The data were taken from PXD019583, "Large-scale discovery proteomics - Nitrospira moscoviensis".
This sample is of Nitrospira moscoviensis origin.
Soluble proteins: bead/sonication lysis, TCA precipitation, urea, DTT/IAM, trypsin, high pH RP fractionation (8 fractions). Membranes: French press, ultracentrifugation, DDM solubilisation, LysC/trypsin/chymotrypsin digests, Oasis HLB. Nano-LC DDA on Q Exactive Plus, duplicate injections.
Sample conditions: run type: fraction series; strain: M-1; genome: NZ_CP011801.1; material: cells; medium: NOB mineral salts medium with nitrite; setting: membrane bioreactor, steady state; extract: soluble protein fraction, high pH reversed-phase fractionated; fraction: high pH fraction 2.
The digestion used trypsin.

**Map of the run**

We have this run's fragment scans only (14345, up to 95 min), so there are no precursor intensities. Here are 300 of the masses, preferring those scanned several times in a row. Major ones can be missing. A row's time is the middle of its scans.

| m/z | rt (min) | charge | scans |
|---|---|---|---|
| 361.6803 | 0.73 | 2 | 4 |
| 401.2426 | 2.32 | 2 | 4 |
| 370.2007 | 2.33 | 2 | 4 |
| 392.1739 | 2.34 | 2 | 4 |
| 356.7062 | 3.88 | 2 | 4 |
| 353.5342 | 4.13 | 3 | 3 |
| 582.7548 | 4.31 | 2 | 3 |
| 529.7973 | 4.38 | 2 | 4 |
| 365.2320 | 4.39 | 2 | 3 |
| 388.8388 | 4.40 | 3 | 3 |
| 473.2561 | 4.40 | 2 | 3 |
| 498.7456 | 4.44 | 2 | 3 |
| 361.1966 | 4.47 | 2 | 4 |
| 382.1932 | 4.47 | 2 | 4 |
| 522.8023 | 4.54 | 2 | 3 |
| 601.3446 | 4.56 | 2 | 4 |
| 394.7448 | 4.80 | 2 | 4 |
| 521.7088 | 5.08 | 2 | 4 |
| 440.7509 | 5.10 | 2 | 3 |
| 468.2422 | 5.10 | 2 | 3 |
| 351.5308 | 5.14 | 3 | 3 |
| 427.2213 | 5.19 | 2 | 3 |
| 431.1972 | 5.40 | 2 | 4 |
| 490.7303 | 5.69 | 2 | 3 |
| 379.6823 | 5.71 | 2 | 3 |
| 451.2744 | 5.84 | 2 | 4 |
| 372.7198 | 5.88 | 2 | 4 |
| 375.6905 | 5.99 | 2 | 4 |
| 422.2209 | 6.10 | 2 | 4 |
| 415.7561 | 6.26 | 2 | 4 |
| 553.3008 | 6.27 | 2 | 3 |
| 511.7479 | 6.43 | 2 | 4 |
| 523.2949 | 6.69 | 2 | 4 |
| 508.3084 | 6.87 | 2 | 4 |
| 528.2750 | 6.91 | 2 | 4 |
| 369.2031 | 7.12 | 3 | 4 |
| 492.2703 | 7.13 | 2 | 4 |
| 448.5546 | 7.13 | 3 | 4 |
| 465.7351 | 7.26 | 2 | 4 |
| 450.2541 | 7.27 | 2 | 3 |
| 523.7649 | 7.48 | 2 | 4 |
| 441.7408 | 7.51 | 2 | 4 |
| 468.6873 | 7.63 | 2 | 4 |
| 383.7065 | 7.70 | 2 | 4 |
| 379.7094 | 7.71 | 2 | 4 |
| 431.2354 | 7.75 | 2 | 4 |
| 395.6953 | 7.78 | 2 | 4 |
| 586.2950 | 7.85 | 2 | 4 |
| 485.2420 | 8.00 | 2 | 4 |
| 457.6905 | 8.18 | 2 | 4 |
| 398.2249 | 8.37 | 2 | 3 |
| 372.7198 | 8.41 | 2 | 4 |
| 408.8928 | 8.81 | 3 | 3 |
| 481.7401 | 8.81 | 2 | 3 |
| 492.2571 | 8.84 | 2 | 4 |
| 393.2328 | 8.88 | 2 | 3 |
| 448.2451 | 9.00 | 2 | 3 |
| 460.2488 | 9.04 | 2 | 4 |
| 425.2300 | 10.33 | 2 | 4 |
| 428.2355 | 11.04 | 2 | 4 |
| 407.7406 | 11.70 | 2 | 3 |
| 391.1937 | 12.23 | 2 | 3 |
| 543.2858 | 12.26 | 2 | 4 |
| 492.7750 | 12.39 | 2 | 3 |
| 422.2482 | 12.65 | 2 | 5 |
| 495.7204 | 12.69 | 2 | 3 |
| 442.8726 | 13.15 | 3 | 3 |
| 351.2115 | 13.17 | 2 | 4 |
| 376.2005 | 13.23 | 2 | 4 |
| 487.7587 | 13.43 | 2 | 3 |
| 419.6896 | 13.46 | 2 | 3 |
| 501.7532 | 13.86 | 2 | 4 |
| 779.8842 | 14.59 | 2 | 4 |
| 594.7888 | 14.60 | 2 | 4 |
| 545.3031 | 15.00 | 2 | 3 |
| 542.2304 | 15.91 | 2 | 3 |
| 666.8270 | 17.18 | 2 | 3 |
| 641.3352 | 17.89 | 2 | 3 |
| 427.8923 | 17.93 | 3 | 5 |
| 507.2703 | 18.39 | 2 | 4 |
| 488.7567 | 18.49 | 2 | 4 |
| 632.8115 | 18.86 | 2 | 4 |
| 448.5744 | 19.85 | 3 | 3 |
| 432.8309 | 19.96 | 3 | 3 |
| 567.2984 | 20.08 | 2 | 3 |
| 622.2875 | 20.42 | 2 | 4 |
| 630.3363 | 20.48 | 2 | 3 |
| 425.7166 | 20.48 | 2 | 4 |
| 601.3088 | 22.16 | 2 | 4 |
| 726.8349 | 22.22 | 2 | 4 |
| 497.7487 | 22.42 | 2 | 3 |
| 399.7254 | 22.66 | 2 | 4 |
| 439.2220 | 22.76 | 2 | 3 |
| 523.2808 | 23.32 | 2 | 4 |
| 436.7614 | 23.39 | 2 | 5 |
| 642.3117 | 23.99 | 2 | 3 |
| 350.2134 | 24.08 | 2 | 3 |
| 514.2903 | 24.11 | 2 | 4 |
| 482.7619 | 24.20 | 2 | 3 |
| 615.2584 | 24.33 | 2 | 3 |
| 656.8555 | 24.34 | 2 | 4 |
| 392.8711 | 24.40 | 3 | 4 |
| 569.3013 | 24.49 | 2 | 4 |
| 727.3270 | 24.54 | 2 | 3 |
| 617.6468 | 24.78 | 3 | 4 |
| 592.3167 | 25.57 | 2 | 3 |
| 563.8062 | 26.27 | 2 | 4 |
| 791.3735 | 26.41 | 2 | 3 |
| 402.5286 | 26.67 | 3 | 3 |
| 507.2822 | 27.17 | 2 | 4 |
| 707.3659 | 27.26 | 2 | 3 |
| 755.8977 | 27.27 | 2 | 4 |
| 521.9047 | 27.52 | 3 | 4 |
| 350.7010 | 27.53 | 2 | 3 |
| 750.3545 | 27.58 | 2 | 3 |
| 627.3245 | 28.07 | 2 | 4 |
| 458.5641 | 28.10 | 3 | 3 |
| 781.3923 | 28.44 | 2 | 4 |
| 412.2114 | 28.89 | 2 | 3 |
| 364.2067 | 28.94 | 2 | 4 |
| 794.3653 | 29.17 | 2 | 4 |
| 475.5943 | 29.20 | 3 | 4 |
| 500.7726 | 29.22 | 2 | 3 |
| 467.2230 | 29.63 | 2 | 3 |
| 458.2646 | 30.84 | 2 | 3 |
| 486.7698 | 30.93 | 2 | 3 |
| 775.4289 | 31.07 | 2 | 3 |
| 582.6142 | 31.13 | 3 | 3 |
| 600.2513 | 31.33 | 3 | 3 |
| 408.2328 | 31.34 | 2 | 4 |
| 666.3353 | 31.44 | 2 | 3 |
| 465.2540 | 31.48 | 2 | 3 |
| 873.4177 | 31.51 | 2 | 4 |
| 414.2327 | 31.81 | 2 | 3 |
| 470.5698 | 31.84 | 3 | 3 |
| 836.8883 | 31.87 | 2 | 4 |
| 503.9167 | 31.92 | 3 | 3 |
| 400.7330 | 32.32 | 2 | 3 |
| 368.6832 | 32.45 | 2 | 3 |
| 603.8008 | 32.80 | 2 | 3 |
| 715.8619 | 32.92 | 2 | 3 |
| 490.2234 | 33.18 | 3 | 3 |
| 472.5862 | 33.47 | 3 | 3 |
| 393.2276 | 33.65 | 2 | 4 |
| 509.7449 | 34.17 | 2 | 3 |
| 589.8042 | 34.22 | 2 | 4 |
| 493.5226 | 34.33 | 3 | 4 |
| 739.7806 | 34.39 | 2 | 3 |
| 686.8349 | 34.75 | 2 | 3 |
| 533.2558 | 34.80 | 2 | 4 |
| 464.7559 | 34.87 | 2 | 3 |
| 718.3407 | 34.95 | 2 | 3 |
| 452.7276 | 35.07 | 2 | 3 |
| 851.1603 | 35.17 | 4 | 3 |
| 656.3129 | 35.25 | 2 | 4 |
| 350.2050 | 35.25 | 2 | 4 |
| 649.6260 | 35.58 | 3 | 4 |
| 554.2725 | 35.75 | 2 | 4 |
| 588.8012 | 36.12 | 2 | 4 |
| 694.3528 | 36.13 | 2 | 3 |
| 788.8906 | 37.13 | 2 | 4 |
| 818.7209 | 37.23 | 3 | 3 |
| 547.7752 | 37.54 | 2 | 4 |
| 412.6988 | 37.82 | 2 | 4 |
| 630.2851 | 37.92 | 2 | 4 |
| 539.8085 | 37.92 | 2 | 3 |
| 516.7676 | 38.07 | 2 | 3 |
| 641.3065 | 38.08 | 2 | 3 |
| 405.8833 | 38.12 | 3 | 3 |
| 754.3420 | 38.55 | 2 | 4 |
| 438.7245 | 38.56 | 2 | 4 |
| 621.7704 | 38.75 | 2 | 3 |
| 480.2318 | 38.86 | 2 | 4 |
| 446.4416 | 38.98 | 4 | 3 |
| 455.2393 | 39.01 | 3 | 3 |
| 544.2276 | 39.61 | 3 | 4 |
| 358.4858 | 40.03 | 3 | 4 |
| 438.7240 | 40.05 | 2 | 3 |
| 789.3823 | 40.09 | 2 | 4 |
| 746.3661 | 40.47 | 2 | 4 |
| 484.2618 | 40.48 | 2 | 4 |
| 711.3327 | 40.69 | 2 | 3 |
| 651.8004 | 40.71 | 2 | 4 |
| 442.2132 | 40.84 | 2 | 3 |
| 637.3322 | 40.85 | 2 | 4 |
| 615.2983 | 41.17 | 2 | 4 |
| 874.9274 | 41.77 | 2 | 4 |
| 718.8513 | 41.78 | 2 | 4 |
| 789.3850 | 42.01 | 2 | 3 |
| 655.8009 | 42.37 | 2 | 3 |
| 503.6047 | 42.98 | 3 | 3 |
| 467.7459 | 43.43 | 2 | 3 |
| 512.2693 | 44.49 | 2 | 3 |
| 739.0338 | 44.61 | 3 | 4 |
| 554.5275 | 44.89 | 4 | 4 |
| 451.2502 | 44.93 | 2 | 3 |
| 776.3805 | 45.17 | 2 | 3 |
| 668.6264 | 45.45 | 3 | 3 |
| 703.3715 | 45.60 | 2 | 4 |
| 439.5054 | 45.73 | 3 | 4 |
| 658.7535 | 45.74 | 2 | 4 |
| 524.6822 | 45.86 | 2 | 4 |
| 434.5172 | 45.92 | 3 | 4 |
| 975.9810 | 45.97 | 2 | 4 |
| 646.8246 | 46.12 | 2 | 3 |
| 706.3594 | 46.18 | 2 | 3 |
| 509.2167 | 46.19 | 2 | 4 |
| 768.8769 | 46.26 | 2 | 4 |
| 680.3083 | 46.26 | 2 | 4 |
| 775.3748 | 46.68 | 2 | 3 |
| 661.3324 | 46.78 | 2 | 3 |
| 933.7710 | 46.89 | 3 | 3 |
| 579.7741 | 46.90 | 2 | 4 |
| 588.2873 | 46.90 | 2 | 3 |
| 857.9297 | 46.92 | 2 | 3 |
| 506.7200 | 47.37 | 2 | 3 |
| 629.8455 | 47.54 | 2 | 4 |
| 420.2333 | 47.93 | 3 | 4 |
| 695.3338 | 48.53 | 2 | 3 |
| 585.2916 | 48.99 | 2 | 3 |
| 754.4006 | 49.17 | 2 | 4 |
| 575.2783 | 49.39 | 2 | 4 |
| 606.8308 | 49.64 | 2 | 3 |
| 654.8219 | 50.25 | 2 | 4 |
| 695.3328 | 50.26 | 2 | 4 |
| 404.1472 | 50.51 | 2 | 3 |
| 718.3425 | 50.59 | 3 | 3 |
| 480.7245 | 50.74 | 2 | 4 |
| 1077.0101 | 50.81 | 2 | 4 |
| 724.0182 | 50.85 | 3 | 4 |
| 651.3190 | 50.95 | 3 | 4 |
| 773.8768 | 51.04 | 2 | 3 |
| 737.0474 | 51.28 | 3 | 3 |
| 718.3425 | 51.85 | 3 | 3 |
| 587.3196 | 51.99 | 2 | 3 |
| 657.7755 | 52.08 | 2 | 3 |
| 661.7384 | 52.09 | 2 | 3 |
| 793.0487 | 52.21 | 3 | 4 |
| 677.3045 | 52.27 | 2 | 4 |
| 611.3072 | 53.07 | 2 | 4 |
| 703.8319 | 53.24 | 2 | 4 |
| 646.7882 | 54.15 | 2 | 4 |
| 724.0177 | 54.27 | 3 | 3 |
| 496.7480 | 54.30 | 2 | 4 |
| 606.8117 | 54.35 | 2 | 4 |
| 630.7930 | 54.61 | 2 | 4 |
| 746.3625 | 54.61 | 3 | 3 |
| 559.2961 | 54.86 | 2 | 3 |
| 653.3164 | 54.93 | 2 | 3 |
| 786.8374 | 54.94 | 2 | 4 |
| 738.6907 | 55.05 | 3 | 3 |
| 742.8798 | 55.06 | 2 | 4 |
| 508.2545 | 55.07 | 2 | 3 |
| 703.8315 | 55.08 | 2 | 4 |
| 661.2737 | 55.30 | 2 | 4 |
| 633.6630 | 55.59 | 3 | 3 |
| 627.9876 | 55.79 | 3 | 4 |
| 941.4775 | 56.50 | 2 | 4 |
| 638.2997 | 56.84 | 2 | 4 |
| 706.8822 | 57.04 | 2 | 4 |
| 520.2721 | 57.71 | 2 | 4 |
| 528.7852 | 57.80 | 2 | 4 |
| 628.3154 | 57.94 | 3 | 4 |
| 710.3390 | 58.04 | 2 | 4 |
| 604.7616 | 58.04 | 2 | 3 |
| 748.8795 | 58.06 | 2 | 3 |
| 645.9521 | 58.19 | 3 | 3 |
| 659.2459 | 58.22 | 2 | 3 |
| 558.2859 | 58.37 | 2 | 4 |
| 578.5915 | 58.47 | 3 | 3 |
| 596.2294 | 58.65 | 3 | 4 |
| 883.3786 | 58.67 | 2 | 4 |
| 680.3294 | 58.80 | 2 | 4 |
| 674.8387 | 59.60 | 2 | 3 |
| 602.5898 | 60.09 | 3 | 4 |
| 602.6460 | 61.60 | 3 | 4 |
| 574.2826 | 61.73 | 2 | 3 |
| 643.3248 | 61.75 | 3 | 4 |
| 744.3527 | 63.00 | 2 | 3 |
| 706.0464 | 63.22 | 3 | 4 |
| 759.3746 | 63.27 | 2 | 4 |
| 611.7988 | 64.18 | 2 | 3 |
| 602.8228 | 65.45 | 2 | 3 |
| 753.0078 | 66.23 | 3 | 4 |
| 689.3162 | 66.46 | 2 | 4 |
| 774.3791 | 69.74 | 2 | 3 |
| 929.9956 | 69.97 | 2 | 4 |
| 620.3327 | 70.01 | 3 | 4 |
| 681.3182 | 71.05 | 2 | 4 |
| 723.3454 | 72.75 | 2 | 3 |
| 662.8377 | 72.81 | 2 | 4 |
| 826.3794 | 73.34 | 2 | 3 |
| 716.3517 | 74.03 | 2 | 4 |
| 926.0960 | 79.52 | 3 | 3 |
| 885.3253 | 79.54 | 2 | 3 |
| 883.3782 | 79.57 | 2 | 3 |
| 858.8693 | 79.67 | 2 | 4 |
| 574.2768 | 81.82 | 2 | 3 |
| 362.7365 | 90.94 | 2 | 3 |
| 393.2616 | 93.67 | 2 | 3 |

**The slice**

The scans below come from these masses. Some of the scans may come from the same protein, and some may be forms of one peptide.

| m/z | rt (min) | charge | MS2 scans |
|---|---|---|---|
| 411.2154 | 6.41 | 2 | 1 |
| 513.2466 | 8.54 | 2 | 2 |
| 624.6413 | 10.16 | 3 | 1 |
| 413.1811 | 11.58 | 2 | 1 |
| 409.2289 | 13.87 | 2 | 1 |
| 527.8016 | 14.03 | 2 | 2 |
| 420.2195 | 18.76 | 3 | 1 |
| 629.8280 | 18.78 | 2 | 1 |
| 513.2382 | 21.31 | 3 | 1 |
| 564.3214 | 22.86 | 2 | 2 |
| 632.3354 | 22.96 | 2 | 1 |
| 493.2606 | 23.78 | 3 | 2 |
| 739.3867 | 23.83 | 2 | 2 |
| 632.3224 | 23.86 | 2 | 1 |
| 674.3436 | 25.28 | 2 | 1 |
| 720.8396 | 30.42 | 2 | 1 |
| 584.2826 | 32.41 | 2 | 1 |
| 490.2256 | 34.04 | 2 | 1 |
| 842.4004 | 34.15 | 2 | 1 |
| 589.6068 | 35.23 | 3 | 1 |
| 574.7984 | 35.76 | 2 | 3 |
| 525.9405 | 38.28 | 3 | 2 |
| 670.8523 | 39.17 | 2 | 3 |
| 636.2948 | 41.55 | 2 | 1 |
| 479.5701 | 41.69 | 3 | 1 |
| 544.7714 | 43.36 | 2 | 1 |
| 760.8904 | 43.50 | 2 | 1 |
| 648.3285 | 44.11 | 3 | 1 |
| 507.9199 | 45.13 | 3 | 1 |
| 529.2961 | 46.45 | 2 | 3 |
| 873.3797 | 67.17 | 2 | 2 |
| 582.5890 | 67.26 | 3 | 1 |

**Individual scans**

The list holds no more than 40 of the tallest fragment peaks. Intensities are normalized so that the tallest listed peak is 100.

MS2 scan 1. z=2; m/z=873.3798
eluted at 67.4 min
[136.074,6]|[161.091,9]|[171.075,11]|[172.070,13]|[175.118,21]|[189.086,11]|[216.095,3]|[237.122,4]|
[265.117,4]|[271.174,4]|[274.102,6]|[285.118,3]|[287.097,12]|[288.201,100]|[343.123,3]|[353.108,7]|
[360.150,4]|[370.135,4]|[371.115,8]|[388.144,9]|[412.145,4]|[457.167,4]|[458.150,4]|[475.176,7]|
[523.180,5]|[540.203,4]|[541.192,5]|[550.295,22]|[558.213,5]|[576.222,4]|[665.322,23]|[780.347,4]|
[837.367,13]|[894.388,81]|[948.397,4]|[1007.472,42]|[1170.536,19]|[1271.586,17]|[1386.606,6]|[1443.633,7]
Proposed peptide: STNGDTYLGGDDFDLR - confident, 99%
Protein: Chaperone protein DnaK (dnaK, A0A0K2GDF1)
Assigned peaks: immonium Y = 136.07; a2 = 161.09; b2-H2O = 171.08; internal-NG = 172.07; y1 = 175.12; b2 = 189.09; internal-TN = 216.10; internal-TY-CO = 237.12; internal-TY = 265.12; y2-NH3 = 271.17; internal-GDT = 274.10; b3-H2O = 285.12; internal-NGD = 287.10; y2 = 288.20; b4-NH3 = 343.12; b4 = 360.15; internal-TNGD = 388.14; b5-H2O = 457.17; b5-NH3 = 458.15; b5 = 475.18; y4 = 550.30; b6-H2O = 558.21; b6 = 576.22; y5 = 665.32; y6 = 780.35; y7 = 837.37; y8 = 894.39; b10-H2O = 948.40; y9 = 1007.47; y10 = 1170.54; y11 = 1271.59; y12 = 1386.61; y13 = 1443.63

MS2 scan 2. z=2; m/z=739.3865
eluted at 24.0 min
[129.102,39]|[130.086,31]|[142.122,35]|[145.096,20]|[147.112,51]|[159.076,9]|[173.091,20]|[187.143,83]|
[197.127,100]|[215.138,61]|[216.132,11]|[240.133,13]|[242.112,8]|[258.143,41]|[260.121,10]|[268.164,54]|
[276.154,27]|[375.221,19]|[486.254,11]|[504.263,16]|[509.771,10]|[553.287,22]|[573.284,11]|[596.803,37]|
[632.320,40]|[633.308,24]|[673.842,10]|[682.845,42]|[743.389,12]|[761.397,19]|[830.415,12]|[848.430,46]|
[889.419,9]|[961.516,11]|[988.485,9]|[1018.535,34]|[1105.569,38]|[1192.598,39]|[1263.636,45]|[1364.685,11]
Proposed peptide: ITASSGLSKEEVEK - confident, 99%
Protein: Chaperone protein DnaK (dnaK, A0A0K2GDF1)
Assigned peaks: y1-H2O = 129.10; y1-NH3 = 130.09; internal-TA-CO = 145.10; y1 = 147.11; internal-AS = 159.08; internal-TA = 173.09; a2 = 187.14; b2-H2O = 197.13; b2 = 215.14; internal-SK = 216.13; internal-TAS-H2O = 242.11; y2-H2O = 258.14; internal-TAS = 260.12; b3-H2O = 268.16; y2 = 276.15; y3 = 375.22; y4-H2O = 486.25; y4 = 504.26; y9++ = 509.77; y10++ = 553.29; y11++ = 596.80; y12++ = 632.32; y5 = 633.31; y13-H2O++ = 673.84; y13++ = 682.85; y6-H2O = 743.39; y6 = 761.40; y7-H2O = 830.42; y7 = 848.43; y8 = 961.52; y9 = 1018.54; y10 = 1105.57; y11 = 1192.60; y12 = 1263.64; y13 = 1364.69

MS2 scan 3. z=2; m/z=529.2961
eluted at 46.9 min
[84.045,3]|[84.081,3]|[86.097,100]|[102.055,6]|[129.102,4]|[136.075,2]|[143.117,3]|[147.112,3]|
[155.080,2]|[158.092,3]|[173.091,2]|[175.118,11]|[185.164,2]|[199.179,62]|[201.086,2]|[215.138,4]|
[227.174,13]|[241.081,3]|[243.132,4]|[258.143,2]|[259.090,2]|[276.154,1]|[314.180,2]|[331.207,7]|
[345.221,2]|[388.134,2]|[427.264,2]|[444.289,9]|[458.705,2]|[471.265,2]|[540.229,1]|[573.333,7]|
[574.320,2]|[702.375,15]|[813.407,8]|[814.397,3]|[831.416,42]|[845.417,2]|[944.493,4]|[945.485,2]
Proposed peptide: LIEEELGVR - confident, 99%
Protein: PhoH-like protein (ybeZ, A0A0K2GJL4)
Assigned peaks: immonium E-H2O = 84.05; immonium L/I = 86.10; immonium E = 102.06; y1-NH3 = 158.09; y1 = 175.12; a2 = 199.18; internal-IE-CO = 215.14; b2 = 227.17; internal-EE-H2O = 241.08; internal-IE = 243.13; internal-EE = 259.09; y3-NH3 = 314.18; y3 = 331.21; internal-EEE = 388.13; y4-NH3 = 427.26; y4 = 444.29; y5 = 573.33; y6 = 702.38; y7-H2O = 813.41; y7-NH3 = 814.40; y7 = 831.42; y8 = 944.49

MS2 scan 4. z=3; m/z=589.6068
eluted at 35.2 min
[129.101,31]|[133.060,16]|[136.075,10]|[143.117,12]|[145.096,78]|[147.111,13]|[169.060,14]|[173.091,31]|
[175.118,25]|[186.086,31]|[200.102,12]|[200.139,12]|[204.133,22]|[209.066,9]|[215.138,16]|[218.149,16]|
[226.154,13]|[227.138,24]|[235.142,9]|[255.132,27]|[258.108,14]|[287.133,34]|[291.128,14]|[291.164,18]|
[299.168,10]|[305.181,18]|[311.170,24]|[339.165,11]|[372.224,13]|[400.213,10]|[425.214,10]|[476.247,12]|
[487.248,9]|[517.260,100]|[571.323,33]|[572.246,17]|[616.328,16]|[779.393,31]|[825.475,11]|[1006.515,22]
Proposed peptide: no reliable match
Several fragments fit a peptide of similar m/z: TAGGIYVPDSAK, 2+, precursor 589.80. Ions: y1 = 147.11; b2 = 173.09; y2 = 218.15; b4 = 287.13; y3 = 305.18; y5 = 517.26; y6 = 616.33; y7 = 779.39; y10 = 1006.52

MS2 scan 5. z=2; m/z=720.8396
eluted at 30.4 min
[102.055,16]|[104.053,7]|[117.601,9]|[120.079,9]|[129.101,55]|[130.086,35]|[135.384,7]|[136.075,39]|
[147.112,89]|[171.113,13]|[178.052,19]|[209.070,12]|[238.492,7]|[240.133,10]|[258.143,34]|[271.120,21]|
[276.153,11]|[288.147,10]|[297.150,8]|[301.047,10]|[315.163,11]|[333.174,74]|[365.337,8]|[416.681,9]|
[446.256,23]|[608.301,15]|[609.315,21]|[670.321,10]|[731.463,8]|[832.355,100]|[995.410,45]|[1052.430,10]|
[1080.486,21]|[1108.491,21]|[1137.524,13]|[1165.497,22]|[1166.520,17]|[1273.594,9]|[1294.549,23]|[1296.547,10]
Proposed peptide: MRQTAEDYLGEK - confident, 99%
Protein: Chaperone protein DnaK (dnaK, A0A0K2GDF1)
Assigned peaks: immonium E = 102.06; immonium M = 104.05; y1-H2O = 129.10; y1-NH3 = 130.09; immonium Y = 136.08; y1 = 147.11; internal-LG = 171.11; y2-H2O = 258.14; b2-NH3 = 271.12; y2 = 276.15; b2 = 288.15; y3-H2O = 315.16; y3 = 333.17; b7++ = 416.68; y4 = 446.26; y5 = 609.32; b7 = 832.36; b8 = 995.41; b9 = 1108.49; a10 = 1137.52; b10 = 1165.50; b11 = 1294.55

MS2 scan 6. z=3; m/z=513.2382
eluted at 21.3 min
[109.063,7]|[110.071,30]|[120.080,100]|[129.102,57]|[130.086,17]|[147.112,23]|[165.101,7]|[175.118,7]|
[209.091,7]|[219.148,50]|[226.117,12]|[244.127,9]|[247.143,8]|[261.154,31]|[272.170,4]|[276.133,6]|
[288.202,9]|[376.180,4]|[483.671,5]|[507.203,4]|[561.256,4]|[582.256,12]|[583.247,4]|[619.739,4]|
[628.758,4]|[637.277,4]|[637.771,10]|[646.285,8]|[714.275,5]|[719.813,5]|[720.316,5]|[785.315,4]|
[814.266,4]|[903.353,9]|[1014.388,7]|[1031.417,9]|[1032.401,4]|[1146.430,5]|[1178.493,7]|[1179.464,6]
Proposed peptide: VFQGEREMANDNK - confident, 99%
Protein: Chaperone protein DnaK (dnaK, A0A0K2GDF1)
Assigned peaks: immonium F = 120.08; y1-H2O = 129.10; y1-NH3 = 130.09; y1 = 147.11; a2 = 219.15; y2-NH3 = 244.13; b2 = 247.14; y2 = 261.15; internal-FQ = 276.13; y3 = 376.18; y10++ = 582.26; y11-H2O++ = 637.28; y11-NH3++ = 637.77; y11++ = 646.29; y12++ = 719.81; y12++ M+1 = 720.32

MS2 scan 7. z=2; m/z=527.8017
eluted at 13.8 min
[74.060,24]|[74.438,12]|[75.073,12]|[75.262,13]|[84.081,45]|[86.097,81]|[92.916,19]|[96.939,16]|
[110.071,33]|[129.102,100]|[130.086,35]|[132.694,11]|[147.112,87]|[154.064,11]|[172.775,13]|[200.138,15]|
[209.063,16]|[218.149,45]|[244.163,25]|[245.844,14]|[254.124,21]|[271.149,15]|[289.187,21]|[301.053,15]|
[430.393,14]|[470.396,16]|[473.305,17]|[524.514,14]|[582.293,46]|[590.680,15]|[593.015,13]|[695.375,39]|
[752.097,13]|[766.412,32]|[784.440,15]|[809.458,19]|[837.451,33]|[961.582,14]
Proposed peptide: NRPVDLAAAK - confident, 99%
Protein: Bifunctional purine biosynthesis protein PurH (purH, A0A0K2GBZ2)
Assigned peaks: immonium K-NH3 = 84.08; immonium L/I = 86.10; y1-H2O = 129.10; y1-NH3 = 130.09; y1 = 147.11; y2-H2O = 200.14; y2 = 218.15; b2-NH3 = 254.12; b2 = 271.15; y3 = 289.19; y5 = 473.31; b5 = 582.29; b6 = 695.38; b7 = 766.41; y8 = 784.44; a8 = 809.46; b8 = 837.45

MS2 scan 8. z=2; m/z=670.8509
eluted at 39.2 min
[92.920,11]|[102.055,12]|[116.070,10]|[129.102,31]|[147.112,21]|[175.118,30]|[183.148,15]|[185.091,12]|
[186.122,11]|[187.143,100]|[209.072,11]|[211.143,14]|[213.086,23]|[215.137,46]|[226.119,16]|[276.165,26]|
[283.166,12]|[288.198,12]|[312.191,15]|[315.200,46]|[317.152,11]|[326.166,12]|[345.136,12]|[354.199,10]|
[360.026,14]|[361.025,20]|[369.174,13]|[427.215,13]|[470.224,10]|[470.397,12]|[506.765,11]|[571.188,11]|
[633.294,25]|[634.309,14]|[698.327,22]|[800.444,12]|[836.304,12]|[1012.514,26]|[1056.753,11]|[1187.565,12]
Proposed peptide: no peptide assigned

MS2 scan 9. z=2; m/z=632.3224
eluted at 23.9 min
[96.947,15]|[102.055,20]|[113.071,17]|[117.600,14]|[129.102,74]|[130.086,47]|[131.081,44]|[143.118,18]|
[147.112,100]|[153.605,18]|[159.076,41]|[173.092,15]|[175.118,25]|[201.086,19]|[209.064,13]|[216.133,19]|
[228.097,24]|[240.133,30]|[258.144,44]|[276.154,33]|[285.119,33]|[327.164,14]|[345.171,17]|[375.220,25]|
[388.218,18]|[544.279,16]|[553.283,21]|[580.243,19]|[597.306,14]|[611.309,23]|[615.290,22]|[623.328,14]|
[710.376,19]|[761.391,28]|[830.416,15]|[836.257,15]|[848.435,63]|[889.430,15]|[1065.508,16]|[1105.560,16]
Relative to scan 2, the neutral mass is about 214.13 Da lighter. Recurring here: scan 2's y1, y2, y3, y6, y7, y10 and y10++.
Proposed peptide: ASSGLSKEEVEK - confident, 99%
Protein: Chaperone protein DnaK (dnaK, A0A0K2GDF1)
Assigned peaks: immonium E = 102.06; y1-H2O = 129.10; y1-NH3 = 130.09; a2 = 131.08; y1 = 147.11; b2 = 159.08; internal-SK = 216.13; b3-H2O = 228.10; y2-H2O = 258.14; y2 = 276.15; b4-H2O = 285.12; internal-SKE-H2O = 327.16; internal-SKE = 345.17; y3 = 375.22; y10-H2O++ = 544.28; y10++ = 553.28; y5-H2O = 615.29; prec-H2O++ = 623.33; y6 = 761.39; y7-H2O = 830.42; y7 = 848.44; b9 = 889.43; y10 = 1105.56

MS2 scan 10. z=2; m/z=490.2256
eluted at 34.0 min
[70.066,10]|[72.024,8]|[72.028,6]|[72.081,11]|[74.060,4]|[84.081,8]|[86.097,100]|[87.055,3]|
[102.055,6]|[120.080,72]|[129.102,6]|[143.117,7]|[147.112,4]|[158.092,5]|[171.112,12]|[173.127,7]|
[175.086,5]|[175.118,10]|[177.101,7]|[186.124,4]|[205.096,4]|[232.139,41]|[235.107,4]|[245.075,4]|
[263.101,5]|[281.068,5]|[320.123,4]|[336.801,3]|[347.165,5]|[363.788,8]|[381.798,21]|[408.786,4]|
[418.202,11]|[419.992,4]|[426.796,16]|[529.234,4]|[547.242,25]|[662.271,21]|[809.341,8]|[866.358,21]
Proposed peptide: LGFDEADGR - confident, 99%
Protein: Bifunctional uridylyltransferase/uridylyl-removing enzyme (glnD, A0A0K2GAR8)
Assigned peaks: immonium L/I = 86.10; immonium E = 102.06; immonium F = 120.08; a2 = 143.12; y1-NH3 = 158.09; b2 = 171.11; y1 = 175.12; internal-GF-CO = 177.10; internal-GF = 205.10; y2 = 232.14; internal-FD-CO = 235.11; internal-DE = 245.08; internal-FD = 263.10; internal-GFD = 320.12; y3 = 347.17; y4 = 418.20; y5-H2O = 529.23; y5 = 547.24; y6 = 662.27; y7 = 809.34; y8 = 866.36

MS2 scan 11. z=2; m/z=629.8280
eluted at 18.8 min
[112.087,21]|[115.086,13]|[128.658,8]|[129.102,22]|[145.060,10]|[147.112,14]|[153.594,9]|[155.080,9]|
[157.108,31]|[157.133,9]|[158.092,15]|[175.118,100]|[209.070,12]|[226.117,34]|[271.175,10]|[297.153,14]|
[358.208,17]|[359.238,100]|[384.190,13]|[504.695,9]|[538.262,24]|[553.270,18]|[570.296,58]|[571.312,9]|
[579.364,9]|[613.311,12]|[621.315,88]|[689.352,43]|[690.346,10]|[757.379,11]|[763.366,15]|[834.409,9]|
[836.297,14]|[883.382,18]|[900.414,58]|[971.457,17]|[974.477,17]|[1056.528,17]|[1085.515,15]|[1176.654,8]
Proposed peptide: RQGLDQSDAIR - confident, 99%
Protein: peptidylprolyl isomerase (NITMOv2_4628, A0A0K2GJH1)
Assigned peaks: immonium R-NH3 = 112.09; y1-H2O = 157.11; y1-NH3 = 158.09; y1 = 175.12; y2-NH3 = 271.18; y3 = 359.24; b7-H2O++ = 384.19; b5-NH3 = 553.27; b5 = 570.30; prec-NH3++ = 621.32; y6 = 689.35; b8-NH3 = 883.38; b8 = 900.41; b9 = 971.46; y9 = 974.48; y10-NH3 = 1085.52

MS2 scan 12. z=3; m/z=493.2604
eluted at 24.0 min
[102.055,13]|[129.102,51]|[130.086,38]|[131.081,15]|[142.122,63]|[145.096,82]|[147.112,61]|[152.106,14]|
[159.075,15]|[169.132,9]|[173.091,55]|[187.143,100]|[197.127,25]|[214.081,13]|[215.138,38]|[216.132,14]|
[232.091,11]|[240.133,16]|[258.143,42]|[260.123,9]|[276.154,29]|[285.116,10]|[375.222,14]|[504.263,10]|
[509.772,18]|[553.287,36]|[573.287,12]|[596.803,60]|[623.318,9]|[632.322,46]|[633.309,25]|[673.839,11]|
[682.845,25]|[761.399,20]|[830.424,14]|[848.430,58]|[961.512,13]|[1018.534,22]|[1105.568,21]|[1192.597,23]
The same neutral mass as scan 2, at another charge and at about the same time. The peaks in common include that scan's y9, y9++, y10, y10++, y11, y11++, y12++ and y13++.
Proposed peptide: ITASSGLSKEEVEK - confident, 99%
Protein: Chaperone protein DnaK (dnaK, A0A0K2GDF1)
Assigned peaks: immonium E = 102.06; y1-H2O = 129.10; y1-NH3 = 130.09; internal-AS-CO = 131.08; internal-TA-CO = 145.10; y1 = 147.11; internal-AS = 159.08; internal-TA = 173.09; a2 = 187.14; b2-H2O = 197.13; internal-SSG-H2O = 214.08; b2 = 215.14; internal-SK = 216.13; internal-SSG = 232.09; y2-H2O = 258.14; internal-TAS = 260.12; y2 = 276.15; y3 = 375.22; y4 = 504.26; y9++ = 509.77; y10++ = 553.29; y11++ = 596.80; y12-H2O++ = 623.32; y12++ = 632.32; y5 = 633.31; y13-H2O++ = 673.84; y13++ = 682.85; y6 = 761.40; y7-H2O = 830.42; y7 = 848.43; y8 = 961.51; y9 = 1018.53; y10 = 1105.57; y11 = 1192.60

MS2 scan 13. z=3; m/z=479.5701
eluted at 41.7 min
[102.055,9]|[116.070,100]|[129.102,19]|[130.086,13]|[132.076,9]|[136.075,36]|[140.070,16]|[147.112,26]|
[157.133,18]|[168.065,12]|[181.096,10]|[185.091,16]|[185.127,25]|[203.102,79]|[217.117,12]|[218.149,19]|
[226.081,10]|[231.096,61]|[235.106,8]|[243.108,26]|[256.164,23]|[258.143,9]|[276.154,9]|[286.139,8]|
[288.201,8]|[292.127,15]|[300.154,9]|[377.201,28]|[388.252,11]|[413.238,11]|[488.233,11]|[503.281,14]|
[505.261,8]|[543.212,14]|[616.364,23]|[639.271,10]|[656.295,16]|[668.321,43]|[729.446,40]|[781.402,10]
Proposed peptide: NQADNLIYQTEK - confident, 99%
Protein: Chaperone protein DnaK (dnaK, A0A0K2GDF1)
Assigned peaks: immonium E = 102.06; y1-H2O = 129.10; y1-NH3 = 130.09; immonium Y = 136.08; y1 = 147.11; b2-NH3 = 226.08; b2 = 243.11; y2-H2O = 258.14; y2 = 276.15; y3 = 377.20; y4-NH3 = 488.23; y4 = 505.26; b5 = 543.21; b6-NH3 = 639.27; b6 = 656.30; y5 = 668.32; y6 = 781.40

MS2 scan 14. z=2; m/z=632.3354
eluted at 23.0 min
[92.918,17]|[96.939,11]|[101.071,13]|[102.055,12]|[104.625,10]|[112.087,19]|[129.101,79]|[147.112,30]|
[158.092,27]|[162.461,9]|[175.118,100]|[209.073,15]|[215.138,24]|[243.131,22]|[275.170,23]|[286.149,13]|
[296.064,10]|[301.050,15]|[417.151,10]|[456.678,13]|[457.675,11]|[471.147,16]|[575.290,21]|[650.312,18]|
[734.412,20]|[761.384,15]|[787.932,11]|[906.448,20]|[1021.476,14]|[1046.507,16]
Proposed peptide: TREGAFVVEGAK - probable, 90%
Protein: Putative 23S rRNA methyltransferase RlmB (NITMOv2_3165, A0A0K2GFD9)
Assigned peaks: immonium E = 102.06; immonium R-NH3 = 112.09; y1-H2O = 129.10; y1 = 147.11; y3 = 275.17; b7 = 761.38; b10 = 1046.51

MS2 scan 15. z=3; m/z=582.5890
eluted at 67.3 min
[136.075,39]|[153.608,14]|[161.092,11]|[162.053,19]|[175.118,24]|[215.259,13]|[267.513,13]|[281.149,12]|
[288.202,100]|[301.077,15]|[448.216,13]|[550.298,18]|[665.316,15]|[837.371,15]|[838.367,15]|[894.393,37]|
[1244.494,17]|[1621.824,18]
Same neutral mass as scan 1, at another charge and at about the same time. Recurring here: that scan's y1, y2, y4, y5, y7 and y8.
Proposed peptide: STNGDTYLGGDDFDLR - probable, 90%
Protein: Chaperone protein DnaK (dnaK, A0A0K2GDF1)
Assigned peaks: immonium Y = 136.08; a2 = 161.09; y1 = 175.12; y2 = 288.20; y4 = 550.30; y5 = 665.32; y7 = 837.37; y7 M+1 = 838.37; y8 = 894.39

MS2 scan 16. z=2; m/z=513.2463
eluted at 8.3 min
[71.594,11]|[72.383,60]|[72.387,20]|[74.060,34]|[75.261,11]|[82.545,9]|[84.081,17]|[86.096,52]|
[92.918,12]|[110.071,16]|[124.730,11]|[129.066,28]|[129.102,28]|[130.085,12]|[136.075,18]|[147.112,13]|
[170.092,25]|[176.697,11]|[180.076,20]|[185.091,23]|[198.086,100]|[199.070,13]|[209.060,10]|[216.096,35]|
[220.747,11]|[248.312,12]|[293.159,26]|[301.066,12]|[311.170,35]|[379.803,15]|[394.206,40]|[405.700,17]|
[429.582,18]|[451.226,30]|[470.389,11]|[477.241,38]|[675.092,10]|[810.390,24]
Proposed peptide: not identified

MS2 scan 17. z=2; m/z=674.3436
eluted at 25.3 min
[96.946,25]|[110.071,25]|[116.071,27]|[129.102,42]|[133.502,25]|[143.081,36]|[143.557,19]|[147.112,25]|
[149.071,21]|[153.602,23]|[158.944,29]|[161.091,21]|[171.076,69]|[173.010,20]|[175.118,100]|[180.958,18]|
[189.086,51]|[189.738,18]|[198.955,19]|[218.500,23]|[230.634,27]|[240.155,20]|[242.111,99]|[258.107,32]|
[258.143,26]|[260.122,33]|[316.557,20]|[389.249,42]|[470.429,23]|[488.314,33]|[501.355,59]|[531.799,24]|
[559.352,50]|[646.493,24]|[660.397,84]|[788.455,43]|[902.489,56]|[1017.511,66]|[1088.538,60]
Proposed peptide: STAADNQTAVTIR - confident, 99%
Protein: Chaperone protein DnaK (dnaK, A0A0K2GDF1)
Assigned peaks: internal-AA = 143.08; a2 = 161.09; b2-H2O = 171.08; y1 = 175.12; b2 = 189.09; b3-H2O = 242.11; internal-AAD = 258.11; b3 = 260.12; y3 = 389.25; y4 = 488.31; y5 = 559.35; y6 = 660.40; y7 = 788.46; y8 = 902.49; y9 = 1017.51

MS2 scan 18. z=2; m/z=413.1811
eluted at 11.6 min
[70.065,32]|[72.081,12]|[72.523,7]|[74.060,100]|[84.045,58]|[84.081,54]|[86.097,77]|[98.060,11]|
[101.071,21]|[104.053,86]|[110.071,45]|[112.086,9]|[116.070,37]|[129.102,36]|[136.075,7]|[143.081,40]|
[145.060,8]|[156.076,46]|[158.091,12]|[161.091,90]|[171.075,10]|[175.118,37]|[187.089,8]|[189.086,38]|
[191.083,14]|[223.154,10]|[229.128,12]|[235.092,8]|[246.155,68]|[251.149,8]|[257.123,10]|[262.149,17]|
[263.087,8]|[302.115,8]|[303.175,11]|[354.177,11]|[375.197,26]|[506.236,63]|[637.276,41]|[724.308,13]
Proposed peptide: TSMMEAR - confident, 99%
Protein: Bifunctional uridylyltransferase/uridylyl-removing enzyme (glnD, A0A0K2GAR8)
Assigned peaks: a1 = 74.06; immonium E-H2O = 84.05; immonium M = 104.05; immonium R-NH3 = 112.09; y1-NH3 = 158.09; a2 = 161.09; b2-H2O = 171.08; y1 = 175.12; b2 = 189.09; y2-NH3 = 229.13; internal-MM-CO = 235.09; y2 = 246.16; internal-MM = 263.09; b3-H2O = 302.12; y3 = 375.20; y4 = 506.24; y5 = 637.28; y6 = 724.31

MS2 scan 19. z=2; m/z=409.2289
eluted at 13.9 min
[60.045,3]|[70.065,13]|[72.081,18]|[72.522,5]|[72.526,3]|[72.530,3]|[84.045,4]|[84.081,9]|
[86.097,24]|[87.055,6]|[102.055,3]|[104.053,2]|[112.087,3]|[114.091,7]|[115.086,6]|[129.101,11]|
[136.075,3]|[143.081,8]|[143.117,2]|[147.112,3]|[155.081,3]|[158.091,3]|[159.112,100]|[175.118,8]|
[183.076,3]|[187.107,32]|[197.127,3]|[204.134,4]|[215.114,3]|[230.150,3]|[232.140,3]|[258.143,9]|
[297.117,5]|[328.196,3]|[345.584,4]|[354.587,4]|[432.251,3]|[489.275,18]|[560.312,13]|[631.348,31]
Proposed peptide: SVAAGSLGR - confident, 99%
Protein: HEAT repeat domain-containing protein (NITMOv2_1181, A0A0K2GAI1)
Assigned peaks: a1 = 60.05; immonium V = 72.08; immonium L/I = 86.10; immonium R-NH3 = 112.09; internal-AA-CO = 115.09; internal-AA = 143.08; y1-NH3 = 158.09; a2 = 159.11; y1 = 175.12; b2 = 187.11; y2-NH3 = 215.11; a3 = 230.15; y2 = 232.14; b3 = 258.14; y3-NH3 = 328.20; y4 = 432.25; y5 = 489.28; y6 = 560.31; y7 = 631.35

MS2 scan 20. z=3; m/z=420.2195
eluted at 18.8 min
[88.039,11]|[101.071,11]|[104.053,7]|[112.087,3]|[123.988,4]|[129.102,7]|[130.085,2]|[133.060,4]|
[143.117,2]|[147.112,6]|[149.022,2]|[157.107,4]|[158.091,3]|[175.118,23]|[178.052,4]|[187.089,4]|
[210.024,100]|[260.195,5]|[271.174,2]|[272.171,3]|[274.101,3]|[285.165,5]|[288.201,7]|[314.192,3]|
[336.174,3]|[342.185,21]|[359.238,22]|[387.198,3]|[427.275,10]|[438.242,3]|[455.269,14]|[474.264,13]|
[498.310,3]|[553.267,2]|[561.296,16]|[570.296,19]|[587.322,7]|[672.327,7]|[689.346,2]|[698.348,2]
The same neutral mass as scan 11, in a different charge state and at about the same time. Recurring here: scan 11's b5, y1, y3 and y6.
Proposed peptide: RQGLDQSDAIR - confident, 99%
Protein: peptidylprolyl isomerase (NITMOv2_4628, A0A0K2GJH1)
Assigned peaks: immonium D = 88.04; immonium Q = 101.07; immonium R-NH3 = 112.09; y1-H2O = 157.11; y1-NH3 = 158.09; y1 = 175.12; y2-NH3 = 271.17; internal-SDA = 274.10; b2 = 285.17; y2 = 288.20; a3 = 314.19; y6-H2O++ = 336.17; b3 = 342.19; y3 = 359.24; a4 = 427.28; b4-NH3 = 438.24; b4 = 455.27; y4 = 474.26; b5-NH3 = 553.27; y5 = 561.30; b5 = 570.30; y6-NH3 = 672.33; y6 = 689.35; b6 = 698.35

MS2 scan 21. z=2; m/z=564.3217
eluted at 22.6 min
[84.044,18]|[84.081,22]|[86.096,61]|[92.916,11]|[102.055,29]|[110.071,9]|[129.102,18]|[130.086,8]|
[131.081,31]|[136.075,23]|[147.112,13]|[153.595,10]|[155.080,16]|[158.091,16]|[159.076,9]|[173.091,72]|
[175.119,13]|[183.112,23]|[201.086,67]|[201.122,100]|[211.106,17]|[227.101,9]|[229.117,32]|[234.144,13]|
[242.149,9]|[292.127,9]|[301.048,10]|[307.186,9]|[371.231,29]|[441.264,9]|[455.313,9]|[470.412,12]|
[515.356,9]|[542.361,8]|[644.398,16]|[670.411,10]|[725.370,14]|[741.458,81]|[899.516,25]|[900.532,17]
Proposed peptide: EVGTPEVLRK - confident, 99%
Protein: Bifunctional uridylyltransferase/uridylyl-removing enzyme (glnD, A0A0K2GAR8)
Assigned peaks: immonium E-H2O = 84.04; immonium K-NH3 = 84.08; immonium L/I = 86.10; a1 = 102.06; y1-H2O = 129.10; y1-NH3 = 130.09; internal-GT-CO = 131.08; y1 = 147.11; internal-GT = 159.08; a2 = 201.12; b2-H2O = 211.11; internal-PE = 227.10; b2 = 229.12; y6++ = 371.23; y8-H2O++ = 441.26; y4 = 515.36; y5 = 644.40; y6 = 741.46; y8 = 899.52

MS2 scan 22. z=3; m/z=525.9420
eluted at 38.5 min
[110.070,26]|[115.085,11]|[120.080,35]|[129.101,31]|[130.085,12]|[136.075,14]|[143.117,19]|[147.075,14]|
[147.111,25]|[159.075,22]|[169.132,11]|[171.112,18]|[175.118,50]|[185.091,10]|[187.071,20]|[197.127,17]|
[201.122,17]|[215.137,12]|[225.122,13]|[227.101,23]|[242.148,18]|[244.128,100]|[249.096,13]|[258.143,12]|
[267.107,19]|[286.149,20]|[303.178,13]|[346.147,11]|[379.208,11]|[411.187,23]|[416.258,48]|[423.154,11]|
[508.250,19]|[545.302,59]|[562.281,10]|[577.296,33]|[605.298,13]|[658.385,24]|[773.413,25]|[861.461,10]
Proposed peptide: LQHEPPTDLELQR - confident, 99%
Protein: Putative Zn-dependent peptidase, M16 family (NITMOv2_4176, A0A0K2GHZ8)
Assigned peaks: immonium H = 110.07; y1 = 175.12; b2-NH3 = 225.12; b2 = 242.15; y2-NH3 = 286.15; y2 = 303.18; b3 = 379.21; internal-PPTD = 411.19; y3 = 416.26; b4 = 508.25; y4 = 545.30; b5 = 605.30; y5 = 658.39; y6 = 773.41

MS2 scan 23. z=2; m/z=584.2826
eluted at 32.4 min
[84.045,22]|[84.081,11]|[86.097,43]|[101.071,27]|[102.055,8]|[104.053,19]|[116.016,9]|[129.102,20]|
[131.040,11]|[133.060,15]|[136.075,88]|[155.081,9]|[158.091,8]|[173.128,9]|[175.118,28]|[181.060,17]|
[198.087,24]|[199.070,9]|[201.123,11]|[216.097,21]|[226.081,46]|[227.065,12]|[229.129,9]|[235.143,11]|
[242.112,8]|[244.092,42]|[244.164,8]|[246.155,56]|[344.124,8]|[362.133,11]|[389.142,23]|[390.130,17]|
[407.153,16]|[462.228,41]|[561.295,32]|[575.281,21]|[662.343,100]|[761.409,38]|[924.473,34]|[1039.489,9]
Proposed peptide: QDYVTVSEAR - confident, 99%
Protein: Bifunctional uridylyltransferase/uridylyl-removing enzyme (glnD, A0A0K2GAR8)
Assigned peaks: immonium E-H2O = 84.05; a1 = 101.07; immonium E = 102.06; immonium Y = 136.08; y1-NH3 = 158.09; internal-VT-CO = 173.13; y1 = 175.12; internal-VT = 201.12; a2 = 216.10; b2-H2O = 226.08; b2-NH3 = 227.07; y2-NH3 = 229.13; b2 = 244.09; y2 = 246.16; b3-H2O = 389.14; b3-NH3 = 390.13; b3 = 407.15; y4 = 462.23; y5 = 561.30; prec-H2O++ = 575.28; y6 = 662.34; y7 = 761.41; y8 = 924.47

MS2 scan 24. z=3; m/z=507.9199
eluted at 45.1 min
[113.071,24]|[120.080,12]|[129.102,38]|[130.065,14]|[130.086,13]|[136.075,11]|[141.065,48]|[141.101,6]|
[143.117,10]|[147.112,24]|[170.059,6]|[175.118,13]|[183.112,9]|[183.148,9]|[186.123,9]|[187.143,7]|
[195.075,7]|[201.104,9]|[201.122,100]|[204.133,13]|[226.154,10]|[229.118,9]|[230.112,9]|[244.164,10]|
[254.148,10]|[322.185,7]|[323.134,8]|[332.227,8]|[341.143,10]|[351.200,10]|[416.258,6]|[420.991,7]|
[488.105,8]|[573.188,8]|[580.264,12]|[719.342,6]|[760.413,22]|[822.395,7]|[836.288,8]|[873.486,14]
Proposed peptide: DLETQINKGGDFGK - probable, 90%
Protein: peptidylprolyl isomerase (NITMOv2_4628, A0A0K2GJH1)
Assigned peaks: immonium F = 120.08; y1-H2O = 129.10; y1-NH3 = 130.09; y1 = 147.11; y2-H2O = 186.12; a2 = 201.12; y2 = 204.13; b2 = 229.12; y3 = 351.20; y6 = 580.26; y8 = 822.40

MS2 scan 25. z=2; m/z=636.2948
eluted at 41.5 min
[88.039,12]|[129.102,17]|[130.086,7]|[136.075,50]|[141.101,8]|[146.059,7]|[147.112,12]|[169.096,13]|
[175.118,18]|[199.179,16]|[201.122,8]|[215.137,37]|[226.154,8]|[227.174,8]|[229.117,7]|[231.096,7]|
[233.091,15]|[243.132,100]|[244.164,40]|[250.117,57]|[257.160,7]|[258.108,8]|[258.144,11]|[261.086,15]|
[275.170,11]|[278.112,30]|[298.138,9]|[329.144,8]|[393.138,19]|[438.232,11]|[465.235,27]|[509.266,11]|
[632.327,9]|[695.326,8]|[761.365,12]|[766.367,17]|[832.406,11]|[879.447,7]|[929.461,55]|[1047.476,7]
Proposed peptide: NYDIAADAYQK - confident, 99%
Protein: Uncharacterized protein (NITMOv2_0210, A0A0K2G711)
Assigned peaks: immonium D = 88.04; y1-H2O = 129.10; y1-NH3 = 130.09; immonium Y = 136.08; y1 = 147.11; a2 = 250.12; y2-H2O = 257.16; internal-AAD = 258.11; y2-NH3 = 258.14; b2-NH3 = 261.09; y2 = 275.17; b2 = 278.11; internal-AADA = 329.14; b3 = 393.14; y3 = 438.23; y4 = 509.27; y6 = 695.33; y7 = 766.37; y8 = 879.45

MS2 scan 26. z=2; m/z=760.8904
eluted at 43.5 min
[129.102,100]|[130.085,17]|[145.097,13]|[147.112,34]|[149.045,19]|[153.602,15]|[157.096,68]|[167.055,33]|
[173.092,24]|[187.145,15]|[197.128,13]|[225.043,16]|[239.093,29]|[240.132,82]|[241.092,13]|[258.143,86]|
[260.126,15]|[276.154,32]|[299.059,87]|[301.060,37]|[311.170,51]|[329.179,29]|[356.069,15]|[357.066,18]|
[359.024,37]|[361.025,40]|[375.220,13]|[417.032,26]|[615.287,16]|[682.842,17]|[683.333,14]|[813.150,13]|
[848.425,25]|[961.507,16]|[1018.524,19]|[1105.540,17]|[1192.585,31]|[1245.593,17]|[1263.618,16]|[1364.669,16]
Relative to scan 12, the neutral mass is about 43.01 Da heavier. The peaks in common include scan 12's y1, y2, y3, y7, y8, y9, y11 and y13++. Moved by the same mass: scan 12's b2 to 258.14.
Proposed peptide: (+43.01)-ITASSGLSKEEVEK - probable, 90%
Protein: Chaperone protein DnaK (dnaK, A0A0K2GDF1)
Assigned peaks: a1 = 129.10; y1-NH3 = 130.09; internal-TA-CO = 145.10; y1 = 147.11; b1 = 157.10; internal-TA = 173.09; b2-H2O = 240.13; b2 = 258.14; y2 = 276.15; b3-H2O = 311.17; b3 = 329.18; y3 = 375.22; y5-H2O = 615.29; y13++ = 682.84; y7 = 848.43; y8 = 961.51; y9 = 1018.52; y10 = 1105.54; y11 = 1192.59; y12 = 1263.62; y13 = 1364.67

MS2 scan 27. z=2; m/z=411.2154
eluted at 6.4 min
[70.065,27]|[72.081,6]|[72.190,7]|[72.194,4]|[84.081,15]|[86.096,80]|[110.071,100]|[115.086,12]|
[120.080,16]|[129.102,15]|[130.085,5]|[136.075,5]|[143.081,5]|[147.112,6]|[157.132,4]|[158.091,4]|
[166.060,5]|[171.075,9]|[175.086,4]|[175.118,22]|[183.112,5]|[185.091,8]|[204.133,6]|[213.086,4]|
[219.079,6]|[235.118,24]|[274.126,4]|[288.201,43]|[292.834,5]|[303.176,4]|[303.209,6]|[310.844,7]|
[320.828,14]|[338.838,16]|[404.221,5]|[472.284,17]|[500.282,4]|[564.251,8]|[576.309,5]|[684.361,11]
Proposed peptide: HPSPDIR - likely, 65%; else HPDPSIR - unlikely, 10%; else other - unlikely, 25%
The evidence is split between these peptides.
Protein: histidine kinase (NITMOv2_1523, A0A0K2GAI2), if the peptide is right
Assigned peaks, taking the likeliest candidate: immonium P = 70.07; immonium L/I = 86.10; immonium H = 110.07; y1-NH3 = 158.09; y1 = 175.12; internal-PS = 185.09; internal-PD = 213.09; b2 = 235.12; y2 = 288.20; y4 = 500.28; y6 = 684.36

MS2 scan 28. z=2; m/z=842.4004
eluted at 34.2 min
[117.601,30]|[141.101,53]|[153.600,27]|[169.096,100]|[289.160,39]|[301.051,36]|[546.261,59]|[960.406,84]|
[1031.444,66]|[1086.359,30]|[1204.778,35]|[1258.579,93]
Proposed peptide: GTPAVGGLAGGGQDAGENR - probable, 90%
Protein: FIST C-domain domain-containing protein (NITMOv2_0239, A0A0K2G6V2)
Assigned peaks: internal-PA-CO = 141.10; internal-PA = 169.10; y2 = 289.16; y5 = 546.26; y10 = 960.41; y11 = 1031.44; y14 = 1258.58

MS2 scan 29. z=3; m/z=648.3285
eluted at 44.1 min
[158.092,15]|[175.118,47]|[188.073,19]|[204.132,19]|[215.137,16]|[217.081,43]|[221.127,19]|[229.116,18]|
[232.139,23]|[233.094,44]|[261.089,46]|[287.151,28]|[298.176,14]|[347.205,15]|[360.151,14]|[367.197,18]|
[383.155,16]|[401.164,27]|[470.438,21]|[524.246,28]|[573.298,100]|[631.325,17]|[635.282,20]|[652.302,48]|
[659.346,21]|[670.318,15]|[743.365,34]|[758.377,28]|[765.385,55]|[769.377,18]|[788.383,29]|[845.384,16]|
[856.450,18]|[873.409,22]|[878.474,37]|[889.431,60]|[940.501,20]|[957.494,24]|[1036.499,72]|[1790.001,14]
Proposed peptide: LSARGEELTLDGQPEATR - probable, 90%
Protein: PhoH-like protein (ybeZ, A0A0K2GJL4)
Assigned peaks: y1-NH3 = 158.09; y1 = 175.12; y5++ = 287.15; y3 = 347.21; y5 = 573.30; b7 = 743.37; y7 = 758.38; b8 = 856.45; y8 = 873.41; b9 = 957.49
Probable co-eluting peptide: TDTTLIQYEGR, 2+, precursor 648.82. Ions: b2 = 217.08; y2 = 232.14; y4 = 524.25; y5 = 652.30; y6 = 765.39; y7 = 878.47

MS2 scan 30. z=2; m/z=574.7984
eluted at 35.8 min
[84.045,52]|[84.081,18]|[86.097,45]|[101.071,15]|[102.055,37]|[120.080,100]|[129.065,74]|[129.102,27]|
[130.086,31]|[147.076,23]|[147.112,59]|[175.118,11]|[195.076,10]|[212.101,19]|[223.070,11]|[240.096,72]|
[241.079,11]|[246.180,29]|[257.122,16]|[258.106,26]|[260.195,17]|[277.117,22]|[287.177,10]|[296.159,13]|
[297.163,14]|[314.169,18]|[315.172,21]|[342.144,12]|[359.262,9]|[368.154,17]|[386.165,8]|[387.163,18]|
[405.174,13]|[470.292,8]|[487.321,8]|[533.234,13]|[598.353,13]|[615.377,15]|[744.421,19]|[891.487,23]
Proposed peptide: EQFEQQIVK - confident, 99%
Protein: HD/PDEase domain-containing protein (NITMOv2_3545, A0A0K2GH56)
Assigned peaks: immonium E-H2O = 84.05; immonium K-NH3 = 84.08; immonium L/I = 86.10; immonium Q = 101.07; a1 = 102.06; immonium F = 120.08; y1-H2O = 129.10; y1-NH3 = 130.09; y1 = 147.11; b2-H2O = 240.10; b2-NH3 = 241.08; y2 = 246.18; internal-QQ = 257.12; b2 = 258.11; internal-FE = 277.12; y3 = 359.26; internal-EQQ-H2O = 368.15; internal-EQQ = 386.17; b3-H2O = 387.16; b3 = 405.17; y4-NH3 = 470.29; y4 = 487.32; internal-QFEQ = 533.23; y5-NH3 = 598.35; y5 = 615.38; y6 = 744.42; y7 = 891.49

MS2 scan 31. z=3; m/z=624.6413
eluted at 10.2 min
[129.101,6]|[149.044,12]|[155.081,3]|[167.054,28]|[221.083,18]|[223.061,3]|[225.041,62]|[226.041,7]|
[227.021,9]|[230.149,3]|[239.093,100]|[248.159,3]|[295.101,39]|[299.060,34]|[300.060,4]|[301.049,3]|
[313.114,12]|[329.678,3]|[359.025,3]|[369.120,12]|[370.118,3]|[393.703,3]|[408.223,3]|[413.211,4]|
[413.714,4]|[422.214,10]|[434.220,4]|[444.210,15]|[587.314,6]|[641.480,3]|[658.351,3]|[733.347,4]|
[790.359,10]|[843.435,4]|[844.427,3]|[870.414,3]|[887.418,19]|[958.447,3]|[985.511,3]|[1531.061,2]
Proposed peptide: KAASATGAQGAAPGGNGAGETK - probable, 90%
Protein: Chaperone protein DnaK (dnaK, A0A0K2GDF1)
Assigned peaks: y1-H2O = 129.10; y2-H2O = 230.15; y2 = 248.16; b8++ = 329.68; b9++ = 393.70; b10-H2O++ = 413.21; b10-NH3++ = 413.71; b10++ = 422.21; y4 = 434.22; y10++ = 444.21; b7 = 587.31; b8 = 658.35; y8 = 733.35; y9 = 790.36; b10 = 843.44; y10 = 887.42; y11 = 958.45; b12 = 985.51

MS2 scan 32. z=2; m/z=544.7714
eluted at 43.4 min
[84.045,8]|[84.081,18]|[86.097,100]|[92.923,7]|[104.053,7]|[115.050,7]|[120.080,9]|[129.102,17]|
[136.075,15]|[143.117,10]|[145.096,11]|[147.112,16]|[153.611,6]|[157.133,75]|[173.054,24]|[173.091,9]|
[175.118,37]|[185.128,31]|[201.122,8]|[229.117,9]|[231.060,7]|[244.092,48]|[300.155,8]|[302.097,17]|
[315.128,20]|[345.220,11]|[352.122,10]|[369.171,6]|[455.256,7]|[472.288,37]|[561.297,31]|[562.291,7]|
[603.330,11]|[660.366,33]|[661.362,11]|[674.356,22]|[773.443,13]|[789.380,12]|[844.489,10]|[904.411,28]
Proposed peptide: ALDDAMPTVR - confident, 99%
Protein: HEAT repeat domain-containing protein (NITMOv2_1181, A0A0K2GAI1)
Assigned peaks: immonium L/I = 86.10; immonium M = 104.05; a2 = 157.13; y1 = 175.12; b2 = 185.13; internal-TV = 201.12; internal-LD = 229.12; internal-DD = 231.06; b3 = 300.16; internal-DDA = 302.10; y4-NH3 = 455.26; y4 = 472.29; y5 = 603.33; y6 = 674.36; y7 = 789.38; y8 = 904.41
Probable co-eluting peptide: DGAALVSEGIR, 2+, precursor 544.29. Ions: b2 = 173.05; b3 = 244.09; b4 = 315.13; y5 = 561.30; y6 = 660.37; y7 = 773.44; y8 = 844.49

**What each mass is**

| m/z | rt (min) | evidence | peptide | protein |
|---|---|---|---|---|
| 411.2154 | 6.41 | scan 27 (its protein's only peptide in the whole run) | HPSPDIR (uncertain) | histidine kinase (A0A0K2GAI2), if the peptide is right (rests on one peptide) |
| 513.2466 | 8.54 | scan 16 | unknown | - |
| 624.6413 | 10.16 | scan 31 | KAASATGAQGAAPGGNGAGETK | dnaK |
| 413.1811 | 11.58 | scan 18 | TSMMEAR | glnD |
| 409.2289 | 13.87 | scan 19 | SVAAGSLGR | HEAT repeat domain-containing protein (A0A0K2GAI1) |
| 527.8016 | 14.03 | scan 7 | NRPVDLAAAK | purH |
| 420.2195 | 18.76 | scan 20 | RQGLDQSDAIR | peptidylprolyl isomerase (A0A0K2GJH1) |
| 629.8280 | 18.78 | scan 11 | RQGLDQSDAIR | peptidylprolyl isomerase (A0A0K2GJH1) |
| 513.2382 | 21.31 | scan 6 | VFQGEREMANDNK | dnaK |
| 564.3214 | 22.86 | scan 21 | EVGTPEVLRK | glnD |
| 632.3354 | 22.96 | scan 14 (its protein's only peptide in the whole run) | TREGAFVVEGAK | Putative 23S rRNA methyltransferase RlmB (A0A0K2GFD9) (rests on one peptide) |
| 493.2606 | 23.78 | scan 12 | ITASSGLSKEEVEK | dnaK |
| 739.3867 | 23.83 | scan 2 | ITASSGLSKEEVEK | dnaK |
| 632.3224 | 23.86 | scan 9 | ASSGLSKEEVEK | dnaK |
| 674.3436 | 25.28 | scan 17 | STAADNQTAVTIR | dnaK |
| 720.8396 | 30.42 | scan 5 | MRQTAEDYLGEK | dnaK |
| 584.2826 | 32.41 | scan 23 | QDYVTVSEAR | glnD |
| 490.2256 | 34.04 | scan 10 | LGFDEADGR | glnD |
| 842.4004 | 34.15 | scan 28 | GTPAVGGLAGGGQDAGENR | FIST C-domain domain-containing protein (A0A0K2G6V2) |
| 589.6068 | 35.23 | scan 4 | unknown | - |
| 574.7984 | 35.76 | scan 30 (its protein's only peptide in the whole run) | EQFEQQIVK | HD/PDEase domain-containing protein (A0A0K2GH56) (rests on one peptide) |
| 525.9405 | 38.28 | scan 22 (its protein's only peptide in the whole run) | LQHEPPTDLELQR | Putative Zn-dependent peptidase, M16 family (A0A0K2GHZ8) (rests on one peptide) |
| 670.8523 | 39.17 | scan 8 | unknown | - |
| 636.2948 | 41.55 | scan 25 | NYDIAADAYQK | Uncharacterized protein (A0A0K2G711) |
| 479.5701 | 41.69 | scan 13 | NQADNLIYQTEK | dnaK |
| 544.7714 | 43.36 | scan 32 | ALDDAMPTVR | HEAT repeat domain-containing protein (A0A0K2GAI1) |
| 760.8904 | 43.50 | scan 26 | (+43.01)-ITASSGLSKEEVEK | dnaK |
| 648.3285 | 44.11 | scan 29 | LSARGEELTLDGQPEATR | ybeZ |
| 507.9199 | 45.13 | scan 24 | DLETQINKGGDFGK | peptidylprolyl isomerase (A0A0K2GJH1) |
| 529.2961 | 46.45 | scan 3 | LIEEELGVR | ybeZ |
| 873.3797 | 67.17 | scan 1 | STNGDTYLGGDDFDLR | dnaK |
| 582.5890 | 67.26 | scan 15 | STNGDTYLGGDDFDLR | dnaK |

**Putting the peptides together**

- Scans 1, 2, 5, 6, 9, 12, 13, 15, 17, 26 and 31: 8 peptides of Chaperone protein DnaK (dnaK, A0A0K2GDF1). These scans cover residues 123-134, 215-230, 422-447, 496-509, 532-543 and 600-621 of its 639 residues.
- Scans 3 and 29: 2 peptides of PhoH-like protein (ybeZ, A0A0K2GJL4). These scans cover residues 32-58 of its 359 residues.
- Scans 10, 18, 21 and 23: 4 peptides of Bifunctional uridylyltransferase/uridylyl-removing enzyme (glnD, A0A0K2GAR8). These scans cover residues 149-155, 247-256, 526-534 and 567-576 of its 891 residues.
- Scans 11, 20 and 24: 2 peptides of peptidylprolyl isomerase (NITMOv2_4628, A0A0K2GJH1). These scans cover residues 89-99 and 162-175 of its 292 residues.
- Scans 19 and 32: 2 peptides of HEAT repeat domain-containing protein (NITMOv2_1181, A0A0K2GAI1). These scans cover residues 174-183 and 308-316 of its 453 residues.